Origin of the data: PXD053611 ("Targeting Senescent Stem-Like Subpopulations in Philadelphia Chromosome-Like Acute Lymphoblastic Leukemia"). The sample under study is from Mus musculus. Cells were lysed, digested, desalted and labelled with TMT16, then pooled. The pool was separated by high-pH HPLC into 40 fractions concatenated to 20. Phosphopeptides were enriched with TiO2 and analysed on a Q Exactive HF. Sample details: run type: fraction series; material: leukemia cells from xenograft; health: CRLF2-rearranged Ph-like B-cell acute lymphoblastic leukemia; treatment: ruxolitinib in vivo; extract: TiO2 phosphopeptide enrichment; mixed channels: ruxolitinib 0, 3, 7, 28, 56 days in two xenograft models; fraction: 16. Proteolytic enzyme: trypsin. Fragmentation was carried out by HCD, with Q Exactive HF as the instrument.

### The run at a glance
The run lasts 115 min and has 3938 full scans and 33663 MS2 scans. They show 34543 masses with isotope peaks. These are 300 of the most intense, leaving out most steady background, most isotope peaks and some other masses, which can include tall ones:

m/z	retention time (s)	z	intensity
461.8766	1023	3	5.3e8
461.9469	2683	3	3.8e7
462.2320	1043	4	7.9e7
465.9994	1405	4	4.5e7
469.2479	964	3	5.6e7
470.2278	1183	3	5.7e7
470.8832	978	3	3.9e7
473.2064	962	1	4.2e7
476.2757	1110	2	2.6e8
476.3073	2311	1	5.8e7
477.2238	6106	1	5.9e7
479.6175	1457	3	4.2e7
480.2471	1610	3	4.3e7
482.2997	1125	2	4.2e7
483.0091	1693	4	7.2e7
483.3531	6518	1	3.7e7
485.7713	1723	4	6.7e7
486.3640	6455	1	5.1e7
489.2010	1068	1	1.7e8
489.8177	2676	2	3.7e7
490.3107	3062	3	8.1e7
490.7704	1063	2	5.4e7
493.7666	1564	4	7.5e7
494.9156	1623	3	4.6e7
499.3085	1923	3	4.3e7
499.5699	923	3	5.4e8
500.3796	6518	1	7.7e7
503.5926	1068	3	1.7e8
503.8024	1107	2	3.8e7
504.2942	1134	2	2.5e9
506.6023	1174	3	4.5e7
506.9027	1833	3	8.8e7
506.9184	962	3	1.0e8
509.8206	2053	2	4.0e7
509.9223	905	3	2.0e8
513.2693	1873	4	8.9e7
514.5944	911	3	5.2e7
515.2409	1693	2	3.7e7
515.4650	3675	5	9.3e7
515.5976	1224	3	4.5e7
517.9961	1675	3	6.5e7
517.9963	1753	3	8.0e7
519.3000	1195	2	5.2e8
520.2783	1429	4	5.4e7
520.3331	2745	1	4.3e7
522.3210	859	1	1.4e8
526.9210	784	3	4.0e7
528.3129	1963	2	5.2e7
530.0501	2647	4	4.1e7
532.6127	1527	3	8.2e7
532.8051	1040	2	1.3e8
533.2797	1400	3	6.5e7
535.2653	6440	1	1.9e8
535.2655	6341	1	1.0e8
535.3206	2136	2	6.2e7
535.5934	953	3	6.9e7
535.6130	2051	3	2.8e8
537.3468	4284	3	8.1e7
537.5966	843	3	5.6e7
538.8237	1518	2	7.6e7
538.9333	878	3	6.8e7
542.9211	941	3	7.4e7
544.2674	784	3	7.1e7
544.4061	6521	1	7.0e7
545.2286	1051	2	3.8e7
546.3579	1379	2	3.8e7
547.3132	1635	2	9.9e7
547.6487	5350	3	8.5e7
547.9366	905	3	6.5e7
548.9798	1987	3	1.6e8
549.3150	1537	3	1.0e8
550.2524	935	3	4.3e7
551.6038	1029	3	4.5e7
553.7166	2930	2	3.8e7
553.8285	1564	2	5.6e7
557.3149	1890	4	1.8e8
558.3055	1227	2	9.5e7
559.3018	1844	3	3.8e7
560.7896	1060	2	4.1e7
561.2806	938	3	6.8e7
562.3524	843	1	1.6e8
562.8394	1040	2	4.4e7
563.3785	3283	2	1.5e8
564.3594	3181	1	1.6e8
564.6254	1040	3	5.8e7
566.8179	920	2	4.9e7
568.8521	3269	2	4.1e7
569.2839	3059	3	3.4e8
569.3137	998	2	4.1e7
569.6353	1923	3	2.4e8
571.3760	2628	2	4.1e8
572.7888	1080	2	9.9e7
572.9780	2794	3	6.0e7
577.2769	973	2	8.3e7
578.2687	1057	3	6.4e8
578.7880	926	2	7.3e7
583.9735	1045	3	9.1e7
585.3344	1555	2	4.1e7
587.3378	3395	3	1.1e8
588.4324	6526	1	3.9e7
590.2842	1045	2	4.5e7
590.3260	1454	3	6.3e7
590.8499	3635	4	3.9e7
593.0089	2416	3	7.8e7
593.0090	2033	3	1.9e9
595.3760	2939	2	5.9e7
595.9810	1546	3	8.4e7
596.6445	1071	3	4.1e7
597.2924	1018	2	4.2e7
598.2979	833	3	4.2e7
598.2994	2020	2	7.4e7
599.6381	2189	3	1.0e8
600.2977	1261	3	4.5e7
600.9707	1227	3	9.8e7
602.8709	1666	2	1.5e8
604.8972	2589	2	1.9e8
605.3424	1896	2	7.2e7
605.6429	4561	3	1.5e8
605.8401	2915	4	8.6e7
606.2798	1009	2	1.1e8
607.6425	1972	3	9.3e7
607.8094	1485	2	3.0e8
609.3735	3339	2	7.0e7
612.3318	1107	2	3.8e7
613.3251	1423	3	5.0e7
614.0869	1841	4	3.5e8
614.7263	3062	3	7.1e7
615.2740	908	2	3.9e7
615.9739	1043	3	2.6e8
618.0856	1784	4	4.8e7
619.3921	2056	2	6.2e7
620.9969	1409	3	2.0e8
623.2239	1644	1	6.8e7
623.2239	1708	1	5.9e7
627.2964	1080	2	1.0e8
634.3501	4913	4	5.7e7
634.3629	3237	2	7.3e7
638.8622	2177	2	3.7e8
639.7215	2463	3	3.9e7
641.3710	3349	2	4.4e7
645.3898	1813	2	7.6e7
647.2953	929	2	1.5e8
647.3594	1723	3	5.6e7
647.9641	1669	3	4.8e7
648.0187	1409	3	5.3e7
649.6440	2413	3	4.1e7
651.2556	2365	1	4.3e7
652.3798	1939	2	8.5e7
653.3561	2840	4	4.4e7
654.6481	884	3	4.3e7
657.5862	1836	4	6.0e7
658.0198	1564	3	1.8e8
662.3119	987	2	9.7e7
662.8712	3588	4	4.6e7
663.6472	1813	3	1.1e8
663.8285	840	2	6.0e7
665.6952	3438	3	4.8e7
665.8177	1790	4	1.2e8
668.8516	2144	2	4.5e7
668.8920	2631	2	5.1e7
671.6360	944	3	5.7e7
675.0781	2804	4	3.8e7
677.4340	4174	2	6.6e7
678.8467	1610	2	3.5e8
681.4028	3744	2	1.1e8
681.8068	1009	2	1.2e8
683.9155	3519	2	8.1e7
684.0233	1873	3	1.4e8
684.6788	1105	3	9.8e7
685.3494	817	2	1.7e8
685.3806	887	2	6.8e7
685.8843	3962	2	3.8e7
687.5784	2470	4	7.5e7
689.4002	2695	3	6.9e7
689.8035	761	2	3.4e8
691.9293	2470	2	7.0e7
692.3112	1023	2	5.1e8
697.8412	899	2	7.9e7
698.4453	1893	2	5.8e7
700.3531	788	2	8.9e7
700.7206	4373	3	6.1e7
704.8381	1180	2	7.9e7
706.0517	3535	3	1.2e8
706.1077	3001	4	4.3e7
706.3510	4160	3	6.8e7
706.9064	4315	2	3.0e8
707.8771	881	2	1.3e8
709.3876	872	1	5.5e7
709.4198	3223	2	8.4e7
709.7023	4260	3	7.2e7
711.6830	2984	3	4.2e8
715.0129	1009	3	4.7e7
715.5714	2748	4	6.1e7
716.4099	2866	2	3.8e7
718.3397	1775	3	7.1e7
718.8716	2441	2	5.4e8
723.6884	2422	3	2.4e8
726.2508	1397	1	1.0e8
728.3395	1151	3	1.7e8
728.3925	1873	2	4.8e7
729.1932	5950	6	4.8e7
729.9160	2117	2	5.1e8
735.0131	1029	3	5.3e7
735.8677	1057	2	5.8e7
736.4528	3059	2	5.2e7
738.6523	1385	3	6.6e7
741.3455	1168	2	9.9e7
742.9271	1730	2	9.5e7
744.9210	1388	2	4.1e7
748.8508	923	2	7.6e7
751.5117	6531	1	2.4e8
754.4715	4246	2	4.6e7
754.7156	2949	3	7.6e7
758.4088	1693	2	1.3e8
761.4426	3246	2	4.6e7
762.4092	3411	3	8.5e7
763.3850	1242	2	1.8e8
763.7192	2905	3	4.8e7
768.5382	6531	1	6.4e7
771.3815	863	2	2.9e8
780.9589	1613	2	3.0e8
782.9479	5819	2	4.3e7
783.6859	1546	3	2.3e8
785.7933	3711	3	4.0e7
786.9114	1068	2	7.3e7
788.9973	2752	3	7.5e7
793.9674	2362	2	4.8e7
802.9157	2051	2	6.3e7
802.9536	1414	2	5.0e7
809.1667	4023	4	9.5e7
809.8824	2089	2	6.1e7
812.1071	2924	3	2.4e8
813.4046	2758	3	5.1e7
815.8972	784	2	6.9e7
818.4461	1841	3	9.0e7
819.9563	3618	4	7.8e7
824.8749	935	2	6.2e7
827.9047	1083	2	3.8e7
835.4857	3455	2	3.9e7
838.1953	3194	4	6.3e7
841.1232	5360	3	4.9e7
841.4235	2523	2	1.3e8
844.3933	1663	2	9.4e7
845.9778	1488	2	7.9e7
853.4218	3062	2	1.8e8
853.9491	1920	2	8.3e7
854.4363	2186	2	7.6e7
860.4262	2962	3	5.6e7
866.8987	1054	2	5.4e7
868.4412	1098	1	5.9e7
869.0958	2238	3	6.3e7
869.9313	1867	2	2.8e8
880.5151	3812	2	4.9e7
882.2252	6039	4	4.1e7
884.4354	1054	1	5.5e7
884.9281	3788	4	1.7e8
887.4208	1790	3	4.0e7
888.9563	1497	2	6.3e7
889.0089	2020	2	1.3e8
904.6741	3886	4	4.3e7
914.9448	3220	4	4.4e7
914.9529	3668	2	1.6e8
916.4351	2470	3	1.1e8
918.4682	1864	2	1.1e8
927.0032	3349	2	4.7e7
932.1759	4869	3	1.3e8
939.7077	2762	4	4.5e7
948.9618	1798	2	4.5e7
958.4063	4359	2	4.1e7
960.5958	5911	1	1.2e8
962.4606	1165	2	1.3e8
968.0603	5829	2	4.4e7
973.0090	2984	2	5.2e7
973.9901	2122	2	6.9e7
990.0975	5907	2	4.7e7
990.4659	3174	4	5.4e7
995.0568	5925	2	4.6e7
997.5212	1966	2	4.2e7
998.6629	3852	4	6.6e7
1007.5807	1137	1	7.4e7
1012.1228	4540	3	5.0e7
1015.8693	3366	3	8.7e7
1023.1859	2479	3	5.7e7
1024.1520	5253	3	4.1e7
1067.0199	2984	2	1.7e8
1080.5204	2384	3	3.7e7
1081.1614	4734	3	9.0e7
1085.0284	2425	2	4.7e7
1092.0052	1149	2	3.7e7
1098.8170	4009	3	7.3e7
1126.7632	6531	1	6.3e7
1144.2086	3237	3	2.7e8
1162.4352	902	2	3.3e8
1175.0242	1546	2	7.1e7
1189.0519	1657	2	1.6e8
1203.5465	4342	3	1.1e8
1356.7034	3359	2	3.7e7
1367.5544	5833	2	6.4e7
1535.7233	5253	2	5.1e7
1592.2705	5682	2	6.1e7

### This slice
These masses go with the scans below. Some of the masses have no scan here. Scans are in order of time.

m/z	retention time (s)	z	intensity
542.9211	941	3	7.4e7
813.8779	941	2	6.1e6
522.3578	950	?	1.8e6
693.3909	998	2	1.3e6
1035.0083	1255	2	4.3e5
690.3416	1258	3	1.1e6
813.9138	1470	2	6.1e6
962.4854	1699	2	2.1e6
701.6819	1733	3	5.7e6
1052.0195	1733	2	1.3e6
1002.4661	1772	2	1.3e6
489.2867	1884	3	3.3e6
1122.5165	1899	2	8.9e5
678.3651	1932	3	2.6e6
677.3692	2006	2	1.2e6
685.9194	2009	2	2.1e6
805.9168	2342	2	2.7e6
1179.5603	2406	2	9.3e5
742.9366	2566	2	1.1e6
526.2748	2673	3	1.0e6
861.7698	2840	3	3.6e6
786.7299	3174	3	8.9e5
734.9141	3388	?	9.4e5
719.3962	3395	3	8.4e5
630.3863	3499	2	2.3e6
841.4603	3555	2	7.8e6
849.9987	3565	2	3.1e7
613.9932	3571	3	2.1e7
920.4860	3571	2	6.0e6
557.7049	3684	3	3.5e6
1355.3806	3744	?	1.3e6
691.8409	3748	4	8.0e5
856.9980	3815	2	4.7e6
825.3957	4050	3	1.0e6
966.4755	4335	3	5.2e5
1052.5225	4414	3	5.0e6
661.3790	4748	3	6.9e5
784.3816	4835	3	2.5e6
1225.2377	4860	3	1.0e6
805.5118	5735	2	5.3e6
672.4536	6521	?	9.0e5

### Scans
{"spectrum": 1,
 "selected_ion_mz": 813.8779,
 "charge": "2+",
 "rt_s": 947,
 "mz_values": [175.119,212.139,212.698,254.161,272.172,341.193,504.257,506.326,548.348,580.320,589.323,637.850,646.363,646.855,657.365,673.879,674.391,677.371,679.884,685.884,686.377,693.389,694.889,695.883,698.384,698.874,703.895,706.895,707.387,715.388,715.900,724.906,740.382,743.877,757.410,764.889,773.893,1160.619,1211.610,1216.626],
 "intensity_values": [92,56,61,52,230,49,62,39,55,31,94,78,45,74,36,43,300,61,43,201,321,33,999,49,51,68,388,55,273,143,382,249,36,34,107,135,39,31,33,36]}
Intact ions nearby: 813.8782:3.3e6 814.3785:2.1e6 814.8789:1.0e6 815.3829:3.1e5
What each peak is:
ion	m/z
y1	175.119
y2	272.172
b2	548.348
y2-H2O	254.161
y3-H3PO4	341.193
y4-H3PO4	504.257
y6-H3PO4	757.410
b4-H3PO4	674.391
parent-H3PO4(2+)	764.889
ID: [TMTpro]-SRGS[Phospho]PRYS[Phospho]PR (prob. 0.95)

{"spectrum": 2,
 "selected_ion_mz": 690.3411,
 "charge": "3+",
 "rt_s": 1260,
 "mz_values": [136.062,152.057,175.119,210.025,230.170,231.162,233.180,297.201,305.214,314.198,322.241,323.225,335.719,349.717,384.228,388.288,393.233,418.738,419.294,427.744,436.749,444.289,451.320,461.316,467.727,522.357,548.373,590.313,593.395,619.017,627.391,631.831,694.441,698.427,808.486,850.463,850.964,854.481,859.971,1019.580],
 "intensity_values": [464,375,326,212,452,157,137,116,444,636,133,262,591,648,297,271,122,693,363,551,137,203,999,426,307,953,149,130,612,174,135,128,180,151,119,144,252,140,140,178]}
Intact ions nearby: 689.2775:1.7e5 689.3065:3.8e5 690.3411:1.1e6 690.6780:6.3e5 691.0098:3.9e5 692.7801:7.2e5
What each peak is:
ion	m/z
y1	451.320
y2	522.357
y3	593.395
y3(2+)	297.201
y4	694.441
y5	808.486
y7	1019.580
b1	461.316
b1(2+)	231.162
b3-H3PO4	627.391
b3-H3PO4(2+)	314.198
b4-H3PO4	698.427
b4-H3PO4(2+)	349.717
b5-H3PO4(2+)	393.233
tag ion	305.214
ID: [TMTpro]-RPS[Phospho]ASS[Phospho]PNNTAAK[TMTpro] (prob. 0.98)

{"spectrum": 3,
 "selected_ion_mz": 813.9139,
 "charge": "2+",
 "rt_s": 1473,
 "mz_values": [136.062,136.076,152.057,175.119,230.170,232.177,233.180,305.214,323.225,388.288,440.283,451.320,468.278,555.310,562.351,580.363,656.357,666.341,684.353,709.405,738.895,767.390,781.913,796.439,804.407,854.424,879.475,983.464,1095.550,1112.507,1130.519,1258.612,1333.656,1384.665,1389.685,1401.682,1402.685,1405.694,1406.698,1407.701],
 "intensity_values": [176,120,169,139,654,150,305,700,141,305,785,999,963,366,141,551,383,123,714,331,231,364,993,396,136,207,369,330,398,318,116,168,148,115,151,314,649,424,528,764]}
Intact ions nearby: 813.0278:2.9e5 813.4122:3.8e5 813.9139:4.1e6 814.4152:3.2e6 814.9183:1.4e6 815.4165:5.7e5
What each peak is:
ion	m/z
y1	451.320
y2	580.363
y3	709.405
y4	796.439
b1	468.278
b2	555.310
b3	684.353
y2-H2O	562.351
y5-CH4SO	879.475
y7-CH4SO	1095.550
b3-H2O	666.341
b4-CH4SO	767.390
b5-CH4SO	854.424
b6-CH4SO	983.464
b7-CH4SO	1112.507
a1	440.283
a3	656.357
parent-CH4SO(2+)	781.913
immonium Y	136.076
tag ion	305.214
ID: [TMTpro]-YSEM[Oxidation]SEEK[TMTpro] (prob. 0.99)

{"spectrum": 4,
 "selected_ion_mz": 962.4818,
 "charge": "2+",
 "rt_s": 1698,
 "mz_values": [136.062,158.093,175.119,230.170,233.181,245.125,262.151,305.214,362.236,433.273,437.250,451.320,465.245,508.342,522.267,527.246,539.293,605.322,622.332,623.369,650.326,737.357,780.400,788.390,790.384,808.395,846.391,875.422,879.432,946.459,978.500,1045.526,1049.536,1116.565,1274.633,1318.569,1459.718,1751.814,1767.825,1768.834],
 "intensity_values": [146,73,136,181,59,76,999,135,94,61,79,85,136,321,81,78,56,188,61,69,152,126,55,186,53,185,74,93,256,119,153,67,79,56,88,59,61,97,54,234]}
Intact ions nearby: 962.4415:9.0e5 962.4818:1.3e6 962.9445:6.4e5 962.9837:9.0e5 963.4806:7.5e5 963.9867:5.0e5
What each peak is:
ion	m/z
y1	175.119
y2	262.151
y8	788.390
y9	875.422
y10	946.459
y11	1045.526
y12	1116.565
y14	1274.633
y16	1459.718
b1	465.245
b2	522.267
b3	650.326
b4	737.357
b5	808.395
b6	879.432
b7	978.500
b8	1049.536
y1-NH3	158.093
y2-NH3	245.125
b5-H2O	790.384
a1	437.250
a3	622.332
a5	780.400
internal-PGGSID	527.246
tag ion	305.214
ID: [TMTpro]-C[Carbamidomethyl]GQSAAVASPGGSIDSR (prob. 0.99)

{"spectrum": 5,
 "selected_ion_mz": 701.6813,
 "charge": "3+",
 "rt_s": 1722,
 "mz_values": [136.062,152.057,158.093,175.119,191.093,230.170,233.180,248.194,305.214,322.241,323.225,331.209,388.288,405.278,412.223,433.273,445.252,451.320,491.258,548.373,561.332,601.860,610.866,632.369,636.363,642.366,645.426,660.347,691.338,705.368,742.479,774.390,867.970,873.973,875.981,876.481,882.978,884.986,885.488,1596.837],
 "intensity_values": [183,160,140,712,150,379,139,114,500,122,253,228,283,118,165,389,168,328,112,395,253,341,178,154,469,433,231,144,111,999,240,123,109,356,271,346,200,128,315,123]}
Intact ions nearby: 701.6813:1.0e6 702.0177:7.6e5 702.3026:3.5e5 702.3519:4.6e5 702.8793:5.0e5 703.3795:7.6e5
What each peak is:
ion	m/z
y1	175.119
y3	331.209
y4	445.252
y6	705.368
b1	433.273
b2	561.332
b3	632.369
y1-NH3	158.093
y7-H3PO4	774.390
a1	405.278
tag ion	305.214
ID: [TMTpro]-QQAS[Phospho]K[TMTpro]S[Phospho]PYNGVR (prob. 0.99)

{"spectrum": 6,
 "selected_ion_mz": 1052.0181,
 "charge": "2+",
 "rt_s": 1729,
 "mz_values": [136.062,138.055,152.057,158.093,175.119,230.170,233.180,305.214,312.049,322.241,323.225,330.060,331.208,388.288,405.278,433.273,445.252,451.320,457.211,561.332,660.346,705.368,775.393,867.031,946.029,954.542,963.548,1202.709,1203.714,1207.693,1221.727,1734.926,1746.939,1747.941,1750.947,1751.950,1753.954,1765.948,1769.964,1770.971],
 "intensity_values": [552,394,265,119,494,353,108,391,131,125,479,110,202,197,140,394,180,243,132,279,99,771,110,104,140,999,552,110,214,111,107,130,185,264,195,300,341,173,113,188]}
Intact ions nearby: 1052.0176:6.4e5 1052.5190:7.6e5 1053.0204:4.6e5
The same neutral mass as scan 5, at another charge and at about the same time. The peaks in common include that scan's b1, b2, y1, y3, y4 and y6.
What each peak is:
ion	m/z
y1	175.119
y3	331.208
y4	445.252
y6	705.368
b1	433.273
b2	561.332
y1-NH3	158.093
a1	405.278
tag ion	305.214
ID: [TMTpro]-QQAS[Phospho]K[TMTpro]S[Phospho]PYNGVR (prob. 0.99)

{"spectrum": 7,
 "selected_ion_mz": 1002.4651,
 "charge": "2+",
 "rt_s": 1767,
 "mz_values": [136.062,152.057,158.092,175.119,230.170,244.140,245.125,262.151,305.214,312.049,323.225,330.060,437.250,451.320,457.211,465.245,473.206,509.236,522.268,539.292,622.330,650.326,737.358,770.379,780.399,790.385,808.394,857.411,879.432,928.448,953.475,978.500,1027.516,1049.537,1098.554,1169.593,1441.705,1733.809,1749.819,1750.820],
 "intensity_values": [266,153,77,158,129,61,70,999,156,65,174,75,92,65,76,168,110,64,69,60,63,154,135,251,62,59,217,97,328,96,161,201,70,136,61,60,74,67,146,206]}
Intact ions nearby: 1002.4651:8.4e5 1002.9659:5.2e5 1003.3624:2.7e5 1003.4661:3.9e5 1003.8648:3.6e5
Compared with scan 4, this peptide measures about 79.97 Da heavier. The peaks in common include that scan's b3, b4, b5, b6, b7, b8, y1 and y2.
What each peak is:
ion	m/z
y1	175.119
y2	262.151
b1	465.245
b2	522.268
b3	650.326
b4	737.358
b5	808.394
b6	879.432
b7	978.500
b8	1049.537
y1-NH3	158.092
y2-H2O	244.140
y2-NH3	245.125
y8-H3PO4	770.379
y9-H3PO4	857.411
y10-H3PO4	928.448
y11-H3PO4	1027.516
y12-H3PO4	1098.554
y13-H3PO4	1169.593
y16-H3PO4	1441.705
b5-H2O	790.385
a1	437.250
a3	622.330
a5	780.399
parent-H3PO4(2+)	953.475
tag ion	305.214
ID: [TMTpro]-C[Carbamidomethyl]GQSAAVASPGGS[Phospho]IDSR (prob. 0.85); or [TMTpro]-C[Carbamidomethyl]GQSAAVAS[Phospho]PGGSIDSR (prob. 0.10)

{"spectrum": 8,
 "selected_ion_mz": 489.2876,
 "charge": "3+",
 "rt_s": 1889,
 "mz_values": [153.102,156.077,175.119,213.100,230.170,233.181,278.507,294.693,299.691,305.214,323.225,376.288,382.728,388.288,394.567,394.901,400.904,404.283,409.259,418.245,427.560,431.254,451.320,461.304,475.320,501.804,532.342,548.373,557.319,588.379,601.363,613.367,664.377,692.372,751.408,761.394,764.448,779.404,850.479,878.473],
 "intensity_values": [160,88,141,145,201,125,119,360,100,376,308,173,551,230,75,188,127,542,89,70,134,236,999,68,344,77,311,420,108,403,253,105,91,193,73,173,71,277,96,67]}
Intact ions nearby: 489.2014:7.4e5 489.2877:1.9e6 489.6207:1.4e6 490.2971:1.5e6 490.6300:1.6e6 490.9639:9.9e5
What each peak is:
ion	m/z
y1	451.320
y2	588.379
y2(2+)	294.693
b1	404.283
b2	475.320
b3	532.342
b4	692.372
b5	779.404
b6	878.473
b5-H2O	761.394
a1	376.288
a4	664.377
a5	751.408
a6	850.479
tag ion	305.214
ID: [TMTpro]-VAGC[Carbamidomethyl]SVHK[TMTpro] (prob. 0.99)

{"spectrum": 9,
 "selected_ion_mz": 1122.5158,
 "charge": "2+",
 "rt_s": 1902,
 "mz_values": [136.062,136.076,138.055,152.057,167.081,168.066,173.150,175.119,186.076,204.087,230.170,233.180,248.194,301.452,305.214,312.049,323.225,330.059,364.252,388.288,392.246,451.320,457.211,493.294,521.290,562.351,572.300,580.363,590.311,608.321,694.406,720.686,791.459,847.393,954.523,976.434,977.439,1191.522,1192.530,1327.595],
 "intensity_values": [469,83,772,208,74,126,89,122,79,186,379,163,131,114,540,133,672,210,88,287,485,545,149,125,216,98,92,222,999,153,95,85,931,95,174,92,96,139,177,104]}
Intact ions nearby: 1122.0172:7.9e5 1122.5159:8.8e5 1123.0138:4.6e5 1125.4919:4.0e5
What each peak is:
ion	m/z
y1	451.320
y2	580.363
y3	694.406
y4	791.459
y5	954.523
b1	392.246
b2	521.290
y2-H2O	562.351
b3-H3PO4	590.311
b5-H3PO4	847.393
b6-H3PO4	976.434
b8-H3PO4	1191.522
a1	364.252
a2	493.294
immonium Y	136.076
tag ion	305.214
b6-H3PO4 M+1	977.439
b8-H3PO4 M+1	1192.530
ID: [TMTpro]-SES[Phospho]PC[Carbamidomethyl]ESQYPNEK[TMTpro] selected as M+1 (prob. 0.80); or [TMTpro]-SESPC[Carbamidomethyl]ES[Phospho]QYPNEK[TMTpro] selected as M+1 (prob. 0.20)

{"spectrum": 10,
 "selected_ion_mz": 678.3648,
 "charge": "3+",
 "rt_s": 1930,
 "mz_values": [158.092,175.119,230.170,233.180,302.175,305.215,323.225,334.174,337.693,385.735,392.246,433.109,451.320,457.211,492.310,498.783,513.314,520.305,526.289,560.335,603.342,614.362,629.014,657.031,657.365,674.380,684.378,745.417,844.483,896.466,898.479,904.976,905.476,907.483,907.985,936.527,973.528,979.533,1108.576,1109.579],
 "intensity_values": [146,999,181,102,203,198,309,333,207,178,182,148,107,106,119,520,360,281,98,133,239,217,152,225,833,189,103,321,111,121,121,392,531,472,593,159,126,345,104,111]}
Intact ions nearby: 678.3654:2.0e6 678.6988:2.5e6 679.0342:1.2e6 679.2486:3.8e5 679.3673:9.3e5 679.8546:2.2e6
What each peak is:
ion	m/z
y1	175.119
y4	513.314
y5	614.362
y6(2+)	385.735
y8(2+)	498.783
b1	392.246
b2	520.305
y1-NH3	158.092
y8-NH3	979.533
y9-NH3	1108.576
b3-CH4SO	603.342
b4-CH4SO	674.380
b5-CH4SO	745.417
b6-CH4SO	844.483
b7-CH4SO	973.528
a2	492.310
parent-CH4SO(3+)	657.031
tag ion	305.215
y9-NH3 M+1	1109.579
ID: [TMTpro]-SQM[Oxidation]AAVEPERTPLQR (prob. 0.99)

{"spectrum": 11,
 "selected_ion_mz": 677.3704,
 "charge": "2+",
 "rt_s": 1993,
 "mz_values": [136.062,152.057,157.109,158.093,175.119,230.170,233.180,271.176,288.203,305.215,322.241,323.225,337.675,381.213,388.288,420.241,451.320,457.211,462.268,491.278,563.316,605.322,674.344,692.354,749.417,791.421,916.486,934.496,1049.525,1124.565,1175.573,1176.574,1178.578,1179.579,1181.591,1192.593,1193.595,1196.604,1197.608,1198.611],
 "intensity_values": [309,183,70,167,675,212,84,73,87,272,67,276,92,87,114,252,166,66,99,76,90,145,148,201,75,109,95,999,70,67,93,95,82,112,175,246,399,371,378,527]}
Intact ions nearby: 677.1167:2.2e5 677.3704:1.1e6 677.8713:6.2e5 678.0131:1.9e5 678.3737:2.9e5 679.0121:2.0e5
What each peak is:
ion	m/z
y1	175.119
y2	288.203
y4	462.268
y5	563.316
y7	749.417
y9	934.496
b1	420.241
b2	491.278
b3	605.322
b4	692.354
b5	791.421
y1-H2O	157.109
y1-NH3	158.093
y2-NH3	271.176
y9-H2O	916.486
b4-H2O	674.344
tag ion	305.215
ID: [TMTpro]-DANSVTSSLR (prob. 0.99)

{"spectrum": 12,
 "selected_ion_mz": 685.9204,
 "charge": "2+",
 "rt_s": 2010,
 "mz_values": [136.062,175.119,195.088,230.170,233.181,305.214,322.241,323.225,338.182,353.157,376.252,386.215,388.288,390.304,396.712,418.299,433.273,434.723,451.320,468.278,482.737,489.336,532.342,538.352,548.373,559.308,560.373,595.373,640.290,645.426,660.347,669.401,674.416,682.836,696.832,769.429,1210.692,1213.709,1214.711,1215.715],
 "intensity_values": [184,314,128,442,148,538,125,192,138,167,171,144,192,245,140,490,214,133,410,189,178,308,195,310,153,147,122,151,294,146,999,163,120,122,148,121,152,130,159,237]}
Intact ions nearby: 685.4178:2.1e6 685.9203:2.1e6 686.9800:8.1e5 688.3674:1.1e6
What each peak is:
ion	m/z
y1	451.320
y3	595.373
b1	376.252
b2	489.336
b3	560.373
b4	674.416
tag ion	305.214
ID: [TMTpro]-AIANTSGK[TMTpro] selected as M+1 (prob. 0.75); or something unlisted (prob. 0.25)

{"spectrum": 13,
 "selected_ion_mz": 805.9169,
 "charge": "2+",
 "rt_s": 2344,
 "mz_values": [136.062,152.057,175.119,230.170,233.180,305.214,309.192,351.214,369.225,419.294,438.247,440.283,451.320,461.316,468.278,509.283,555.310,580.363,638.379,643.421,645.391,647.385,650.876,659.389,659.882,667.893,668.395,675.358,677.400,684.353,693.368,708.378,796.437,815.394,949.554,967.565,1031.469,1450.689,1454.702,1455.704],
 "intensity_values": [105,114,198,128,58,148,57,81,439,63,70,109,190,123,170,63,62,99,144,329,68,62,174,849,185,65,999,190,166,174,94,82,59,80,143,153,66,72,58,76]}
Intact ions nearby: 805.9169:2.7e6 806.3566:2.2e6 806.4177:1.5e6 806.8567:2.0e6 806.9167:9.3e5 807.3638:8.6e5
Against scan 3, this peptide measures about 15.99 Da lighter. Recurring here: scan 3's b1, b2, b3, y1, y2 and y4.
What each peak is:
ion	m/z
y1	451.320
y2	580.363
y4	796.437
b1	468.278
b2	555.310
b3	684.353
b4	815.394
b6	1031.469
a1	440.283
tag ion	305.214
ID: [TMTpro]-YSEMSEEK[TMTpro] (prob. 0.99)

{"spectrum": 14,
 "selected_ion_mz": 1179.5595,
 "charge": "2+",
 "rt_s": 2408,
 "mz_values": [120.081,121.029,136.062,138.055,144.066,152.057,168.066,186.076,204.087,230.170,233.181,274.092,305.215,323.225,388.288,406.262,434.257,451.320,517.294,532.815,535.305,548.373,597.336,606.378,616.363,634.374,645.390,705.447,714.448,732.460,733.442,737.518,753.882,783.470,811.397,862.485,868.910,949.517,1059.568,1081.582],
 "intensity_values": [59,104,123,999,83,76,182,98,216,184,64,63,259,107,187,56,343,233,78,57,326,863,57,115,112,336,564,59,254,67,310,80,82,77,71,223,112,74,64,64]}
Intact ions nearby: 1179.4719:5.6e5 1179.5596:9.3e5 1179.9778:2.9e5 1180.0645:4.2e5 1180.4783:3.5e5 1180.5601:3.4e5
What each peak is:
ion	m/z
y1	451.320
y2	548.373
b1	434.257
b2	535.305
b3	634.374
b4	733.442
b5	862.485
b6	949.517
y4-H3PO4	714.448
b2-H2O	517.294
b3-H2O	616.363
b7-H2O	1059.568
a1	406.262
a3	606.378
a4	705.447
tag ion	305.215
ID: [TMTpro]-ETVVESQSSQS[Phospho]PS[Phospho]PK[TMTpro] (prob. 0.35); or [TMTpro]-ETVVESQSS[Phospho]QS[Phospho]PSPK[TMTpro] (prob. 0.25); or [TMTpro]-ETVVESQS[Phospho]SQS[Phospho]PSPK[TMTpro] (prob. 0.15); or [TMTpro]-ETVVESQSS[Phospho]QSPS[Phospho]PK[TMTpro] (prob. 0.10); or something unlisted (prob. 0.15)

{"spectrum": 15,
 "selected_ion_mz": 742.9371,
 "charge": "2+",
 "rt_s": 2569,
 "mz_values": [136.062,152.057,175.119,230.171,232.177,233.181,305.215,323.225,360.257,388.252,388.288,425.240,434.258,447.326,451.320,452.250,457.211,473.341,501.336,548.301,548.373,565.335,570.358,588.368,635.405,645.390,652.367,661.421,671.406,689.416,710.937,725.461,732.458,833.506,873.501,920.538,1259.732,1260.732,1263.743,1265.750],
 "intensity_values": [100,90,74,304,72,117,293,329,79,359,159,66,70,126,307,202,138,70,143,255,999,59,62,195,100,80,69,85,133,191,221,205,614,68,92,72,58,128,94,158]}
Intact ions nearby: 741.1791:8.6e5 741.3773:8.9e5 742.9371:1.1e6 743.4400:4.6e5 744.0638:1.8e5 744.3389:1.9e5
What each peak is:
ion	m/z
y1	451.320
y2	548.373
y3	635.405
y4	732.458
y5	833.506
y6	920.538
b1	452.250
b2	565.335
b3	652.367
b2-CH4SO	501.336
b3-CH4SO	588.368
b4-CH4SO	689.416
b6-CH4SO	873.501
parent-CH4SO(2+)	710.937
tag ion	305.215
ID: [TMTpro]-M[Oxidation]ISTPSPK[TMTpro] (prob. 0.99)

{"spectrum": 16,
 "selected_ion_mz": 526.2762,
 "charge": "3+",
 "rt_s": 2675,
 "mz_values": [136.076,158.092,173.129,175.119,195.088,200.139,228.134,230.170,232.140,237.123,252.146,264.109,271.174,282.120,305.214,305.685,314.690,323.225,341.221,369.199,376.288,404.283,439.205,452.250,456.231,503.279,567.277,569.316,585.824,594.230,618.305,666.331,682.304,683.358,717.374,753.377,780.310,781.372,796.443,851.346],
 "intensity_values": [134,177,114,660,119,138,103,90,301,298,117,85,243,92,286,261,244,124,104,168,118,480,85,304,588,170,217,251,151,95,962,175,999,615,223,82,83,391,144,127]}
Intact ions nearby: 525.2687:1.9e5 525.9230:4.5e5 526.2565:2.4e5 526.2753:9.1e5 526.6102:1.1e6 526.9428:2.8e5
What each peak is:
ion	m/z
y1	175.119
y3	369.199
y4	456.231
y5	569.316
y6	683.358
y7	796.443
b1	452.250
b2	567.277
b3	682.304
b4	781.372
y1-NH3	158.092
y4-NH3	439.205
y6-NH3	666.331
b2-CH4SO	503.279
b3-CH4SO	618.305
b4-CH4SO	717.374
a4	753.377
internal-GH	195.088
internal-IN-CO	200.139
internal-IN	228.134
internal-SGH-H2O	264.109
internal-SGH	282.120
tag ion	305.214
ID: [TMTpro]-M[Oxidation]DDVINISGHR (prob. 0.99)

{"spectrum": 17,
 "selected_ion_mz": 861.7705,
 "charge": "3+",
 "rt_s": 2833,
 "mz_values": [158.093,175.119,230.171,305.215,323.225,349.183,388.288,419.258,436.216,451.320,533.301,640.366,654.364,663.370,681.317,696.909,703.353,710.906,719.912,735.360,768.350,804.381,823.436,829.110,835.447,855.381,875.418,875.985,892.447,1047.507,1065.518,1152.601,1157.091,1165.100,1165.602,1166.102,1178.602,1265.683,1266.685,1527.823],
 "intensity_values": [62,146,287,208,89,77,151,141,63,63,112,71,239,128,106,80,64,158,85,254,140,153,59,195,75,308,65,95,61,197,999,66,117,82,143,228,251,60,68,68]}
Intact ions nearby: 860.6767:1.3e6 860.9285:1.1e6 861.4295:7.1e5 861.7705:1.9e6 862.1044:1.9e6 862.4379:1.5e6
What each peak is:
ion	m/z
y1	175.119
y3	349.183
y4	436.216
y7	681.317
y8	768.350
y9	855.381
y11	1065.518
y12	1178.602
b1	419.258
b2	533.301
b4	735.360
b7(2+)	703.353
y1-NH3	158.093
y11-H2O	1047.507
y15-H3PO4(2+)	875.985
b5-H3PO4	804.381
b6-H3PO4	875.418
b7-H3PO4(2+)	654.364
b8-H3PO4(2+)	710.906
parent-H3PO4(3+)	829.110
tag ion	305.215
ID: [TMTpro]-NNSDS[Phospho]AK[TMTpro]LPISSGSTSSSR (prob. 0.99)

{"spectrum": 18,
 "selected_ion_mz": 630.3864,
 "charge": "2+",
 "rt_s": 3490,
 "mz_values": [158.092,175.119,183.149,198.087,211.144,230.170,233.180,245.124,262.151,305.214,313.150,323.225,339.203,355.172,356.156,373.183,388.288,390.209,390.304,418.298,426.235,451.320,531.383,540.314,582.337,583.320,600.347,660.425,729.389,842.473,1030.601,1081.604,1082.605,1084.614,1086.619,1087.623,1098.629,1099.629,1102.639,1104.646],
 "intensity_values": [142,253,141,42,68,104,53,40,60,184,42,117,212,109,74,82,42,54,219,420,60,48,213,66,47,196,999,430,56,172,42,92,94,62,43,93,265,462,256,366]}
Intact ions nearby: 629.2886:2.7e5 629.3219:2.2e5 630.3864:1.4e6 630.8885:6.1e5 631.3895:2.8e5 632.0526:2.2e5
What each peak is:
ion	m/z
y1	175.119
y2	262.151
y3	390.209
y5	600.347
y6	729.389
y7	842.473
b1	418.298
b2	531.383
b3	660.425
y1-NH3	158.092
y2-NH3	245.124
y3-NH3	373.183
y5-H2O	582.337
y5-NH3	583.320
a1	390.304
internal-PI-CO	183.149
internal-PI	211.144
internal-PIQ	339.203
internal-PIQS	426.235
tag ion	305.214
ID: [TMTpro]-IIEPIQSR (prob. 0.99)

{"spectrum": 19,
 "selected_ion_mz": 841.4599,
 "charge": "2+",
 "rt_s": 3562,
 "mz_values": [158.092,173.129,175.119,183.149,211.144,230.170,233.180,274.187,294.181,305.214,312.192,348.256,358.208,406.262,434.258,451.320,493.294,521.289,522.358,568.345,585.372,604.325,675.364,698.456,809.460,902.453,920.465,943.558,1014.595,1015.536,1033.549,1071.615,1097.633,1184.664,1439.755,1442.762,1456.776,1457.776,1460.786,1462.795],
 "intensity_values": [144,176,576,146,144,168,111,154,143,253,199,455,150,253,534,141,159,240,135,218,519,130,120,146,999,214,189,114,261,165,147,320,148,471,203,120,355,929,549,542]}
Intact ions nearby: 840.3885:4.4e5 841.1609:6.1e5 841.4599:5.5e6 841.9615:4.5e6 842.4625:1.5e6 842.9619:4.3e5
What each peak is:
ion	m/z
y1	175.119
y2	274.187
y5	585.372
y6	698.456
y9	943.558
y10	1014.595
b1	434.258
b2	521.289
y1-NH3	158.092
y3-NH3	358.208
y5-NH3	568.345
y11-CH4SO	1097.633
y12-CH4SO	1184.664
b3-CH4SO	604.325
b4-CH4SO	675.364
b7-CH4SO	920.465
b8-CH4SO	1033.549
a1	406.262
a2	493.294
parent-CH4SO(2+)	809.460
internal-PIT-H2O	294.181
internal-PIT	312.192
tag ion	305.214
ID: [TMTpro]-ESM[Oxidation]ATGSIPITVR (prob. 0.99)

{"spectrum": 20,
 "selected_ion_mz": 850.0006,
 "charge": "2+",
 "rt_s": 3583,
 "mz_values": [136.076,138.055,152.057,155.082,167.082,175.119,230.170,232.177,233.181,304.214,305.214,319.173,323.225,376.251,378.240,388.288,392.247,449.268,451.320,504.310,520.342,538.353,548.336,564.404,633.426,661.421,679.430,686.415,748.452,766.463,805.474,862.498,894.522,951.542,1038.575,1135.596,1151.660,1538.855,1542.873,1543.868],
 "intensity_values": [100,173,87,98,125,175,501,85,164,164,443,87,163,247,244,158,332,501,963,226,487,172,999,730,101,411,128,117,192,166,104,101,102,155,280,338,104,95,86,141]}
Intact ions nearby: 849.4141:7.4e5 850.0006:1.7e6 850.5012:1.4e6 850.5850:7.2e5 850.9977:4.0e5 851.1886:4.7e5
What each peak is:
ion	m/z
y1	451.320
y2	564.404
y3	679.430
y4	766.463
y6	894.522
y7	951.542
y8	1038.575
y9	1151.660
b1	392.247
b2	449.268
b3	548.336
b4	661.421
b5	748.452
b6	805.474
b7	862.498
b10	1135.596
a3	520.342
a4	633.426
tag ion	305.214
ID: [TMTpro]-SGVISGGASDLK[TMTpro] (prob. 0.99)

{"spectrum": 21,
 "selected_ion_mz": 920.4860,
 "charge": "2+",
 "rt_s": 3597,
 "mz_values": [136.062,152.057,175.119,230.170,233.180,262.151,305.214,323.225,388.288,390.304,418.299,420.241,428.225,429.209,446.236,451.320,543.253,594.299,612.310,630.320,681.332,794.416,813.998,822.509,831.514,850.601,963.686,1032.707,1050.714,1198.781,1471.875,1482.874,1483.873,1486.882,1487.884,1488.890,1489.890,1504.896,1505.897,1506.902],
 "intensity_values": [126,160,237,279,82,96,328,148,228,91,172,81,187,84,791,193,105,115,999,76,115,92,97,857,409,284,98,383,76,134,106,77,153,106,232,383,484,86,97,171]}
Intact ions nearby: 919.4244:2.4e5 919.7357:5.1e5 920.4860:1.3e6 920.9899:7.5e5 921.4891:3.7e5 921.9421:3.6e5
What each peak is:
ion	m/z
y1	175.119
y2	262.151
y4	446.236
b1	418.299
b2	850.601
b3	963.686
y4-H2O	428.225
y4-NH3	429.209
y6-H3PO4	612.310
b4-H3PO4	1032.707
a1	390.304
tag ion	305.214
ID: [TMTpro]-LK[TMTpro]LS[Phospho]PS[Phospho]PSSR (prob. 0.99)

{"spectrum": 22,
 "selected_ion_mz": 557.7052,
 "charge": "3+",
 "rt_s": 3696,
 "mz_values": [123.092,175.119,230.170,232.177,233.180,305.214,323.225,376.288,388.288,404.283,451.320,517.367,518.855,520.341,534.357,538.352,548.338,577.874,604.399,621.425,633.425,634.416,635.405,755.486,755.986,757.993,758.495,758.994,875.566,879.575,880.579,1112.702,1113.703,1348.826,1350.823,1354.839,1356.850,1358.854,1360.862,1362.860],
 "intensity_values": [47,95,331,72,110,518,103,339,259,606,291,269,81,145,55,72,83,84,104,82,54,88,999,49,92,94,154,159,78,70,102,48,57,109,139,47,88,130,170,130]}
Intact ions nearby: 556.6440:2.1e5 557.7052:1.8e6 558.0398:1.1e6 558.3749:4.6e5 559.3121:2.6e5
What each peak is:
ion	m/z
y1	451.320
y2	538.352
y3	635.405
y4(2+)	534.357
y5(2+)	577.874
y6(2+)	634.416
b1	404.283
b2	517.367
b3	604.399
b4(2+)	518.855
y2-H2O	520.341
a1	376.288
internal-ISK[TMTpro]	633.425
tag ion	305.214
ID: [TMTpro]-VISK[TMTpro]PSK[TMTpro] (prob. 0.99)

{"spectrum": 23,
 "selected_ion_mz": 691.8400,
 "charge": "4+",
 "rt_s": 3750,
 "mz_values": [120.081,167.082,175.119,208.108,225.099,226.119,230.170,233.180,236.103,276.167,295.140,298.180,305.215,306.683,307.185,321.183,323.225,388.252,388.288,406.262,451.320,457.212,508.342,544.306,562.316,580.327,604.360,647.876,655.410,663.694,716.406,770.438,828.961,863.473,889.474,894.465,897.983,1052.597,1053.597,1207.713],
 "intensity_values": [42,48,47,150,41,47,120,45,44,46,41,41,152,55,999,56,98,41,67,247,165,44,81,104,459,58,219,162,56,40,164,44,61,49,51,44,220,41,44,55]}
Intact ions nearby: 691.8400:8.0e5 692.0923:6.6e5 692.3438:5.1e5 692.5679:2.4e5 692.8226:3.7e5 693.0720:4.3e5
What each peak is:
ion	m/z
y1	451.320
y2	508.342
y3	655.410
y4	770.438
y8	1207.713
y8(2+)	604.360
y9(2+)	647.876
y10(2+)	716.406
y12(2+)	828.961
b1	406.262
b3	580.327
y13-H3PO4(2+)	863.473
b3-H2O	562.316
internal-HS	225.099
internal-PQ	226.119
immonium F	120.081
tag ion	305.215
ID: [TMTpro]-TSSPPS[Phospho]S[Phospho]PQHSPALRDFGK[TMTpro] (prob. 0.70); or [TMTpro]-TSS[Phospho]PPSS[Phospho]PQHSPALRDFGK[TMTpro] (prob. 0.25)

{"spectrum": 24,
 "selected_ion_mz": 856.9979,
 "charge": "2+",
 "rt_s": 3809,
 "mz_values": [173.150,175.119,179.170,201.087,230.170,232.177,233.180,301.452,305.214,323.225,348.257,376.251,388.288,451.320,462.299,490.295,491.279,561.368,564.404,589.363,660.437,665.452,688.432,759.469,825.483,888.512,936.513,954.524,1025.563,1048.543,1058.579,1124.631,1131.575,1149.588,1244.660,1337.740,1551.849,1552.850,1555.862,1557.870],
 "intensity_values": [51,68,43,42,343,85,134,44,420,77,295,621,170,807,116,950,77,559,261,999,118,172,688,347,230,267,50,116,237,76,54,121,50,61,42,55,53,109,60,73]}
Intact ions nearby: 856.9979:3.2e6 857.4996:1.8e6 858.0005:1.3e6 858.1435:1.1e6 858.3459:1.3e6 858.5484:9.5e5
What each peak is:
ion	m/z
y1	451.320
y2	564.404
y3	665.452
y4	825.483
y5	954.524
y6	1025.563
y7	1124.631
y9	1337.740
b1	376.251
b2	490.295
b3	589.363
b4	688.432
b5	759.469
b6	888.512
b7	1048.543
b8	1149.588
y5-H2O	936.513
b8-H2O	1131.575
b9-H2O	1244.660
a1	348.257
a2	462.299
a3	561.368
a4	660.437
internal-AE	201.087
tag ion	305.214
ID: [TMTpro]-ANVVAEC[Carbamidomethyl]TLK[TMTpro] (prob. 0.99)

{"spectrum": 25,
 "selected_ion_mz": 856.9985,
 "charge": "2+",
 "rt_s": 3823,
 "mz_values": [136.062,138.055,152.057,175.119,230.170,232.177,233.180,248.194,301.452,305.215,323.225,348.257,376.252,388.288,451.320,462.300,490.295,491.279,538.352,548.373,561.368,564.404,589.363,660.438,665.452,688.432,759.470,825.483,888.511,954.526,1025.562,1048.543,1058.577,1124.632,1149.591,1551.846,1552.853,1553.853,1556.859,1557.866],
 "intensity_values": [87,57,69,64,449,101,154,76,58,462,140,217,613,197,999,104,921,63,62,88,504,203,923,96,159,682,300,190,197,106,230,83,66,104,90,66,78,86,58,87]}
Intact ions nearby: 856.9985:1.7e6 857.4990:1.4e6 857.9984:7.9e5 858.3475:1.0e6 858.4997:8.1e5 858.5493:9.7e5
Same precursor as scan 24 and at about the same time. Shared peaks include that scan's b8, y1, y2, y3, y4, y5, y6 and y7.
What each peak is:
ion	m/z
y1	451.320
y2	564.404
y3	665.452
y4	825.483
y5	954.526
y6	1025.562
y7	1124.632
b1	376.252
b2	490.295
b3	589.363
b4	688.432
b5	759.470
b6	888.511
b7	1048.543
b8	1149.591
a1	348.257
a2	462.300
a3	561.368
a4	660.438
tag ion	305.215
ID: [TMTpro]-ANVVAEC[Carbamidomethyl]TLK[TMTpro] (prob. 0.99)

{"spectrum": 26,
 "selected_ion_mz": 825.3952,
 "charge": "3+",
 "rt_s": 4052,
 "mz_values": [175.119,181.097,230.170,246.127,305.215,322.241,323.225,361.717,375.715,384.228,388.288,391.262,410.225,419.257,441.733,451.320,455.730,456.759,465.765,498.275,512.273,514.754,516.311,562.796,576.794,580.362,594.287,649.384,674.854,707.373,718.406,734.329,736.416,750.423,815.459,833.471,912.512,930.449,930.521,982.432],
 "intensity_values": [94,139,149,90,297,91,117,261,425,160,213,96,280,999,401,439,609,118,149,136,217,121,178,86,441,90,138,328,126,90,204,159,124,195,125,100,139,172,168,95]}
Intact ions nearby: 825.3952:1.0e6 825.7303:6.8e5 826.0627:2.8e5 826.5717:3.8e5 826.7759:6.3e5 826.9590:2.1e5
What each peak is:
ion	m/z
y1	451.320
y2	580.362
y6(2+)	514.754
b1	419.257
b2	516.311
b4	750.423
b4(2+)	375.715
b5(2+)	455.730
b6(2+)	512.273
b7(2+)	576.794
y3-H3PO4	649.384
y4-H3PO4	736.416
y5-H3PO4	833.471
y6-H3PO4	930.521
y6-H3PO4(2+)	465.765
b9-H3PO4(2+)	674.854
a1	391.262
internal-PPHC[Carbamidomethyl]LE	734.329
tag ion	305.215
ID: [TMTpro]-NPPHC[Carbamidomethyl]LEIT[Phospho]PPSS[Phospho]EK[TMTpro] (prob. 0.85); or [TMTpro]-NPPHC[Carbamidomethyl]LEIT[Phospho]PPS[Phospho]SEK[TMTpro] (prob. 0.15)

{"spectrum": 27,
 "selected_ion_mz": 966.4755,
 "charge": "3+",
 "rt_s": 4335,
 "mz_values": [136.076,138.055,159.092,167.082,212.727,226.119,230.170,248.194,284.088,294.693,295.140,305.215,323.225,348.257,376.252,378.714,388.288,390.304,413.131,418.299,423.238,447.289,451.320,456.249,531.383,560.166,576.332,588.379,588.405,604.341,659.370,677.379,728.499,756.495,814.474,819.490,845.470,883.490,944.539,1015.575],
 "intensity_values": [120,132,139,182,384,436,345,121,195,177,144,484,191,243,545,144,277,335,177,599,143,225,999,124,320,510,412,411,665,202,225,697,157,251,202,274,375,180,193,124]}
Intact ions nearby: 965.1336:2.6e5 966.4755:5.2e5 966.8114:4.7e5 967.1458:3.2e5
What each peak is:
ion	m/z
y1	451.320
y2	588.379
y2(2+)	294.693
y4	814.474
b1	376.252
b2	447.289
b3	576.332
b4	677.379
b6	845.470
b7	944.539
b8	1015.575
y5-H3PO4	883.490
y8-H3PO4(2+)	604.341
b4-H2O	659.370
a1	348.257
internal-PQ	226.119
immonium W	159.092
tag ion	305.215
ID: [TMTpro]-AAETPAVASC[Carbamidomethyl]WSGPQVS[Phospho]PEHK[TMTpro] (prob. 0.98)

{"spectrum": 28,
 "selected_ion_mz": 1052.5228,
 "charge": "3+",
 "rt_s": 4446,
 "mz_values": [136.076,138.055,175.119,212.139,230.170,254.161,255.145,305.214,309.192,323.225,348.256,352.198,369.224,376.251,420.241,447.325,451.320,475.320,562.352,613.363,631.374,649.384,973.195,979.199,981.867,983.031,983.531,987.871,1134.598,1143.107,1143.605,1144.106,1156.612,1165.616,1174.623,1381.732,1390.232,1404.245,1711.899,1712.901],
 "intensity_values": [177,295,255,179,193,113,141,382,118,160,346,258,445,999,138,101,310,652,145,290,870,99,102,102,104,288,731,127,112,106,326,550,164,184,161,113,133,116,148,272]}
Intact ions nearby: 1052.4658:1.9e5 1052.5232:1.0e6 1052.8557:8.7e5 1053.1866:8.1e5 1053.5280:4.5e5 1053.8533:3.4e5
What each peak is:
ion	m/z
y1	175.119
y3	369.224
y18	1711.899
y20(2+)	983.031
b1	376.251
b2	475.320
b3	562.352
y2-H2O	254.161
y2-NH3	255.145
y3-NH3	352.198
y14-H2O	1381.732
b4-H3PO4	631.374
a1	348.256
a2	447.325
tag ion	305.214
y18 M+1	1712.901
ID: [TMTpro]-AVSS[Phospho]PPTS[Phospho]PRPGSAATISSSASNIVPPR (prob. 0.40); or [TMTpro]-AVSSPPT[Phospho]S[Phospho]PRPGSAATISSSASNIVPPR (prob. 0.35); or something unlisted (prob. 0.25)

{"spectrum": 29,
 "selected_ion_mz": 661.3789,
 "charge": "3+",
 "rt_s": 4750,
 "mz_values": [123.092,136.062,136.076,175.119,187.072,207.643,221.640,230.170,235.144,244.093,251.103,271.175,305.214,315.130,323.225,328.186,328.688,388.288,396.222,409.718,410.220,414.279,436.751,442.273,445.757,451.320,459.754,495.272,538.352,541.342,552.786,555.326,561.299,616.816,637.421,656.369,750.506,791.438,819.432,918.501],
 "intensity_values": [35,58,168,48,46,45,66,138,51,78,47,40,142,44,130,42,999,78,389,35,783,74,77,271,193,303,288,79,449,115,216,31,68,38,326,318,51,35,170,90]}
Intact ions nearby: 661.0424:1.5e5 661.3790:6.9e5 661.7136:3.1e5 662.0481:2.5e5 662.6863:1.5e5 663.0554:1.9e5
What each peak is:
ion	m/z
y1	451.320
y2	538.352
y3	637.421
y4	750.506
b1	442.273
b1(2+)	221.640
b2	541.342
b2(2+)	271.175
b3	656.369
b3(2+)	328.688
b4	819.432
b4(2+)	410.220
b5	918.501
b5(2+)	459.754
b6(2+)	495.272
b7(2+)	552.786
b8(2+)	616.816
a1	414.279
a4	791.438
internal-AD	187.072
internal-DQ	244.093
internal-ADQ	315.130
immonium Y	136.076
tag ion	305.214
ID: [TMTpro]-HVDYVADQIVSK[TMTpro] (prob. 0.99)

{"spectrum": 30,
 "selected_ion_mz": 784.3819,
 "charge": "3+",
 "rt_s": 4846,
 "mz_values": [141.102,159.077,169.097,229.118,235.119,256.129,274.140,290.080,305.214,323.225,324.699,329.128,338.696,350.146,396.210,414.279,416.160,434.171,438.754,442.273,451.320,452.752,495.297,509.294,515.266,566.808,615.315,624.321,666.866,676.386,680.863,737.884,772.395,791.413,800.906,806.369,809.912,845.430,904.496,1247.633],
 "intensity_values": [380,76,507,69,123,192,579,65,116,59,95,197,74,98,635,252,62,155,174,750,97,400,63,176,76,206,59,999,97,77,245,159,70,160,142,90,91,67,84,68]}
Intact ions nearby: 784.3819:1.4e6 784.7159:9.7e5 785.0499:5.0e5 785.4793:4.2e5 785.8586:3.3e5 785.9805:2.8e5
What each peak is:
ion	m/z
y3	274.140
y4	434.171
b1	442.273
b3	676.386
b3(2+)	338.696
b4	791.413
b4(2+)	396.210
b5	904.496
b5(2+)	452.752
b6(2+)	509.294
b7(2+)	566.808
b8	1247.633
b8(2+)	624.321
b9(2+)	680.863
b10(2+)	737.884
b12(2+)	809.912
b13(2+)	845.430
y2-H2O	159.077
y3-H2O	256.129
y4-H2O	416.160
b8-H2O(2+)	615.315
b11-H2O(2+)	772.395
b12-H2O(2+)	800.906
a1	414.279
internal-PA-CO	141.102
internal-PA	169.097
internal-DI	229.118
internal-PH	235.119
internal-EC[Carbamidomethyl]	290.080
internal-C[Carbamidomethyl]PA	329.128
internal-PHD	350.146
tag ion	305.214
ID: [TMTpro]-HPHDIIDDINSGAVEC[Carbamidomethyl]PAS (prob. 0.99)

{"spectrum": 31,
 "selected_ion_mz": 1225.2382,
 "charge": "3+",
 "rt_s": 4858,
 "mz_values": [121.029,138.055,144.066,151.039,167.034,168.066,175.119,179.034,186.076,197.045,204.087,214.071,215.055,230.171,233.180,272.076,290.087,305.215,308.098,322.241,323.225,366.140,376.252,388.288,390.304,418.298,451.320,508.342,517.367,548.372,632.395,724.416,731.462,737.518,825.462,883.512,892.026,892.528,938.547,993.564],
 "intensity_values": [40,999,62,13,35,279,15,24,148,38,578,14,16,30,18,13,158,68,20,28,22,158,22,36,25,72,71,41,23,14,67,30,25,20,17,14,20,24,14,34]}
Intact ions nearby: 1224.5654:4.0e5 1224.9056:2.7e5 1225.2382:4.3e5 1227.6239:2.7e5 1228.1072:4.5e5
What each peak is:
ion	m/z
y1	451.320
y2	508.342
y4	724.416
y5	825.462
y6	938.547
b1	418.298
b2	517.367
b3	632.395
b4	731.462
a1	390.304
oxonium HexNAc fragment	138.055
oxonium HexNAc fragment	144.066
oxonium HexNAc-2H2O	168.066
oxonium HexNAc-H2O	186.076
oxonium HexNAc	204.087
oxonium NeuGc-H2O	290.087
oxonium NeuGc	308.098
oxonium HexHexNAc	366.140
Y0(2+)	892.026
Y1(2+)	993.564
tag ion	305.215
Y0(2+) M+1	892.528
ID: [TMTpro]-IVDVN[Glycan:HexNAc3Hex6NeuGc1]LTSEGK[TMTpro] selected as M+2 (prob. 0.90)

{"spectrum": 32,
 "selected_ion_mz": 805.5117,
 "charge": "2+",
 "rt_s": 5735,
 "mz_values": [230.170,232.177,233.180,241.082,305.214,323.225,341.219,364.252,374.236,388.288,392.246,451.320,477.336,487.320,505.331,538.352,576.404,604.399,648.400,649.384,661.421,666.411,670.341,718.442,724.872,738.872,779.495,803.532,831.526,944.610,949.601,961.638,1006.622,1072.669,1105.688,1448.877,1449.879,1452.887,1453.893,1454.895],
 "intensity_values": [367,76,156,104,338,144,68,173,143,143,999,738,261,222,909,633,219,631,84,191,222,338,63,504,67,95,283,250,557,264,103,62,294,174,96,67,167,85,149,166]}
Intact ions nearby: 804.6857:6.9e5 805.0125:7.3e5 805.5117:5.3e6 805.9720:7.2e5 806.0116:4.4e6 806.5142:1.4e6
What each peak is:
ion	m/z
y1	451.320
y2	538.352
y3	666.411
y4	779.495
y6	949.601
y7	1006.622
y8	1105.688
b1	392.246
b2	505.331
b3	604.399
b4	661.421
b5	718.442
b6	831.526
b7	944.610
b8	1072.669
y3-H2O	648.400
y3-NH3	649.384
b2-H2O	487.320
a1	364.252
a2	477.336
a3	576.404
a6	803.532
internal-GGLL	341.219
tag ion	305.214
ID: [TMTpro]-SIVGGLLQSK[TMTpro] (prob. 0.99)

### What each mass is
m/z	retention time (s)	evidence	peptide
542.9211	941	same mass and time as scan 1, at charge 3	[TMTpro]-SRGS[Phospho]PRYS[Phospho]PR
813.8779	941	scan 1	[TMTpro]-SRGS[Phospho]PRYS[Phospho]PR
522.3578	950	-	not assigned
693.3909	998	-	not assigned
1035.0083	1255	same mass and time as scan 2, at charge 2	[TMTpro]-RPS[Phospho]ASS[Phospho]PNNTAAK[TMTpro]
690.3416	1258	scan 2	[TMTpro]-RPS[Phospho]ASS[Phospho]PNNTAAK[TMTpro]
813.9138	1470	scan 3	[TMTpro]-YSEM[Oxidation]SEEK[TMTpro]
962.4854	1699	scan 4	[TMTpro]-C[Carbamidomethyl]GQSAAVASPGGSIDSR
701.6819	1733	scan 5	[TMTpro]-QQAS[Phospho]K[TMTpro]S[Phospho]PYNGVR
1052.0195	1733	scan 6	[TMTpro]-QQAS[Phospho]K[TMTpro]S[Phospho]PYNGVR
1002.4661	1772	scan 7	[TMTpro]-C[Carbamidomethyl]GQSAAVASPGGS[Phospho]IDSR (site uncertain)
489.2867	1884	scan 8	[TMTpro]-VAGC[Carbamidomethyl]SVHK[TMTpro]
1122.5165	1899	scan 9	[TMTpro]-SES[Phospho]PC[Carbamidomethyl]ESQYPNEK[TMTpro] selected as M+1 (site uncertain)
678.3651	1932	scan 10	[TMTpro]-SQM[Oxidation]AAVEPERTPLQR
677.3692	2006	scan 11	[TMTpro]-DANSVTSSLR
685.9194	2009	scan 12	[TMTpro]-AIANTSGK[TMTpro] selected as M+1 (uncertain)
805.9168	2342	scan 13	[TMTpro]-YSEMSEEK[TMTpro]
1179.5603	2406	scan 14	[TMTpro]-ETVVESQSSQS[Phospho]PS[Phospho]PK[TMTpro] (site uncertain)
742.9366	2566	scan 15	[TMTpro]-M[Oxidation]ISTPSPK[TMTpro]
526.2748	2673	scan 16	[TMTpro]-M[Oxidation]DDVINISGHR
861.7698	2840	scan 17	[TMTpro]-NNSDS[Phospho]AK[TMTpro]LPISSGSTSSSR
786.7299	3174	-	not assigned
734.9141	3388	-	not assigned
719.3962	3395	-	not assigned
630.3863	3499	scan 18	[TMTpro]-IIEPIQSR
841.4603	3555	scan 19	[TMTpro]-ESM[Oxidation]ATGSIPITVR
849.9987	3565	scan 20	[TMTpro]-SGVISGGASDLK[TMTpro]
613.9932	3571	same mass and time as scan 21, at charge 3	[TMTpro]-LK[TMTpro]LS[Phospho]PS[Phospho]PSSR
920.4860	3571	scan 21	[TMTpro]-LK[TMTpro]LS[Phospho]PS[Phospho]PSSR
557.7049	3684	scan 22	[TMTpro]-VISK[TMTpro]PSK[TMTpro]
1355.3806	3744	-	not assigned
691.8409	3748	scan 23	[TMTpro]-TSSPPS[Phospho]S[Phospho]PQHSPALRDFGK[TMTpro] (site uncertain)
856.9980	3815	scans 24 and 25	[TMTpro]-ANVVAEC[Carbamidomethyl]TLK[TMTpro]
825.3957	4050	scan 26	[TMTpro]-NPPHC[Carbamidomethyl]LEIT[Phospho]PPSS[Phospho]EK[TMTpro] (site uncertain)
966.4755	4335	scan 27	[TMTpro]-AAETPAVASC[Carbamidomethyl]WSGPQVS[Phospho]PEHK[TMTpro]
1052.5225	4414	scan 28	[TMTpro]-AVSS[Phospho]PPTS[Phospho]PRPGSAATISSSASNIVPPR (only a guess)
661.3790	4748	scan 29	[TMTpro]-HVDYVADQIVSK[TMTpro]
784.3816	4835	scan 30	[TMTpro]-HPHDIIDDINSGAVEC[Carbamidomethyl]PAS
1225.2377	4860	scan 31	[TMTpro]-IVDVN[Glycan:HexNAc3Hex6NeuGc1]LTSEGK[TMTpro] selected as M+2
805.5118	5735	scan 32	[TMTpro]-SIVGGLLQSK[TMTpro]
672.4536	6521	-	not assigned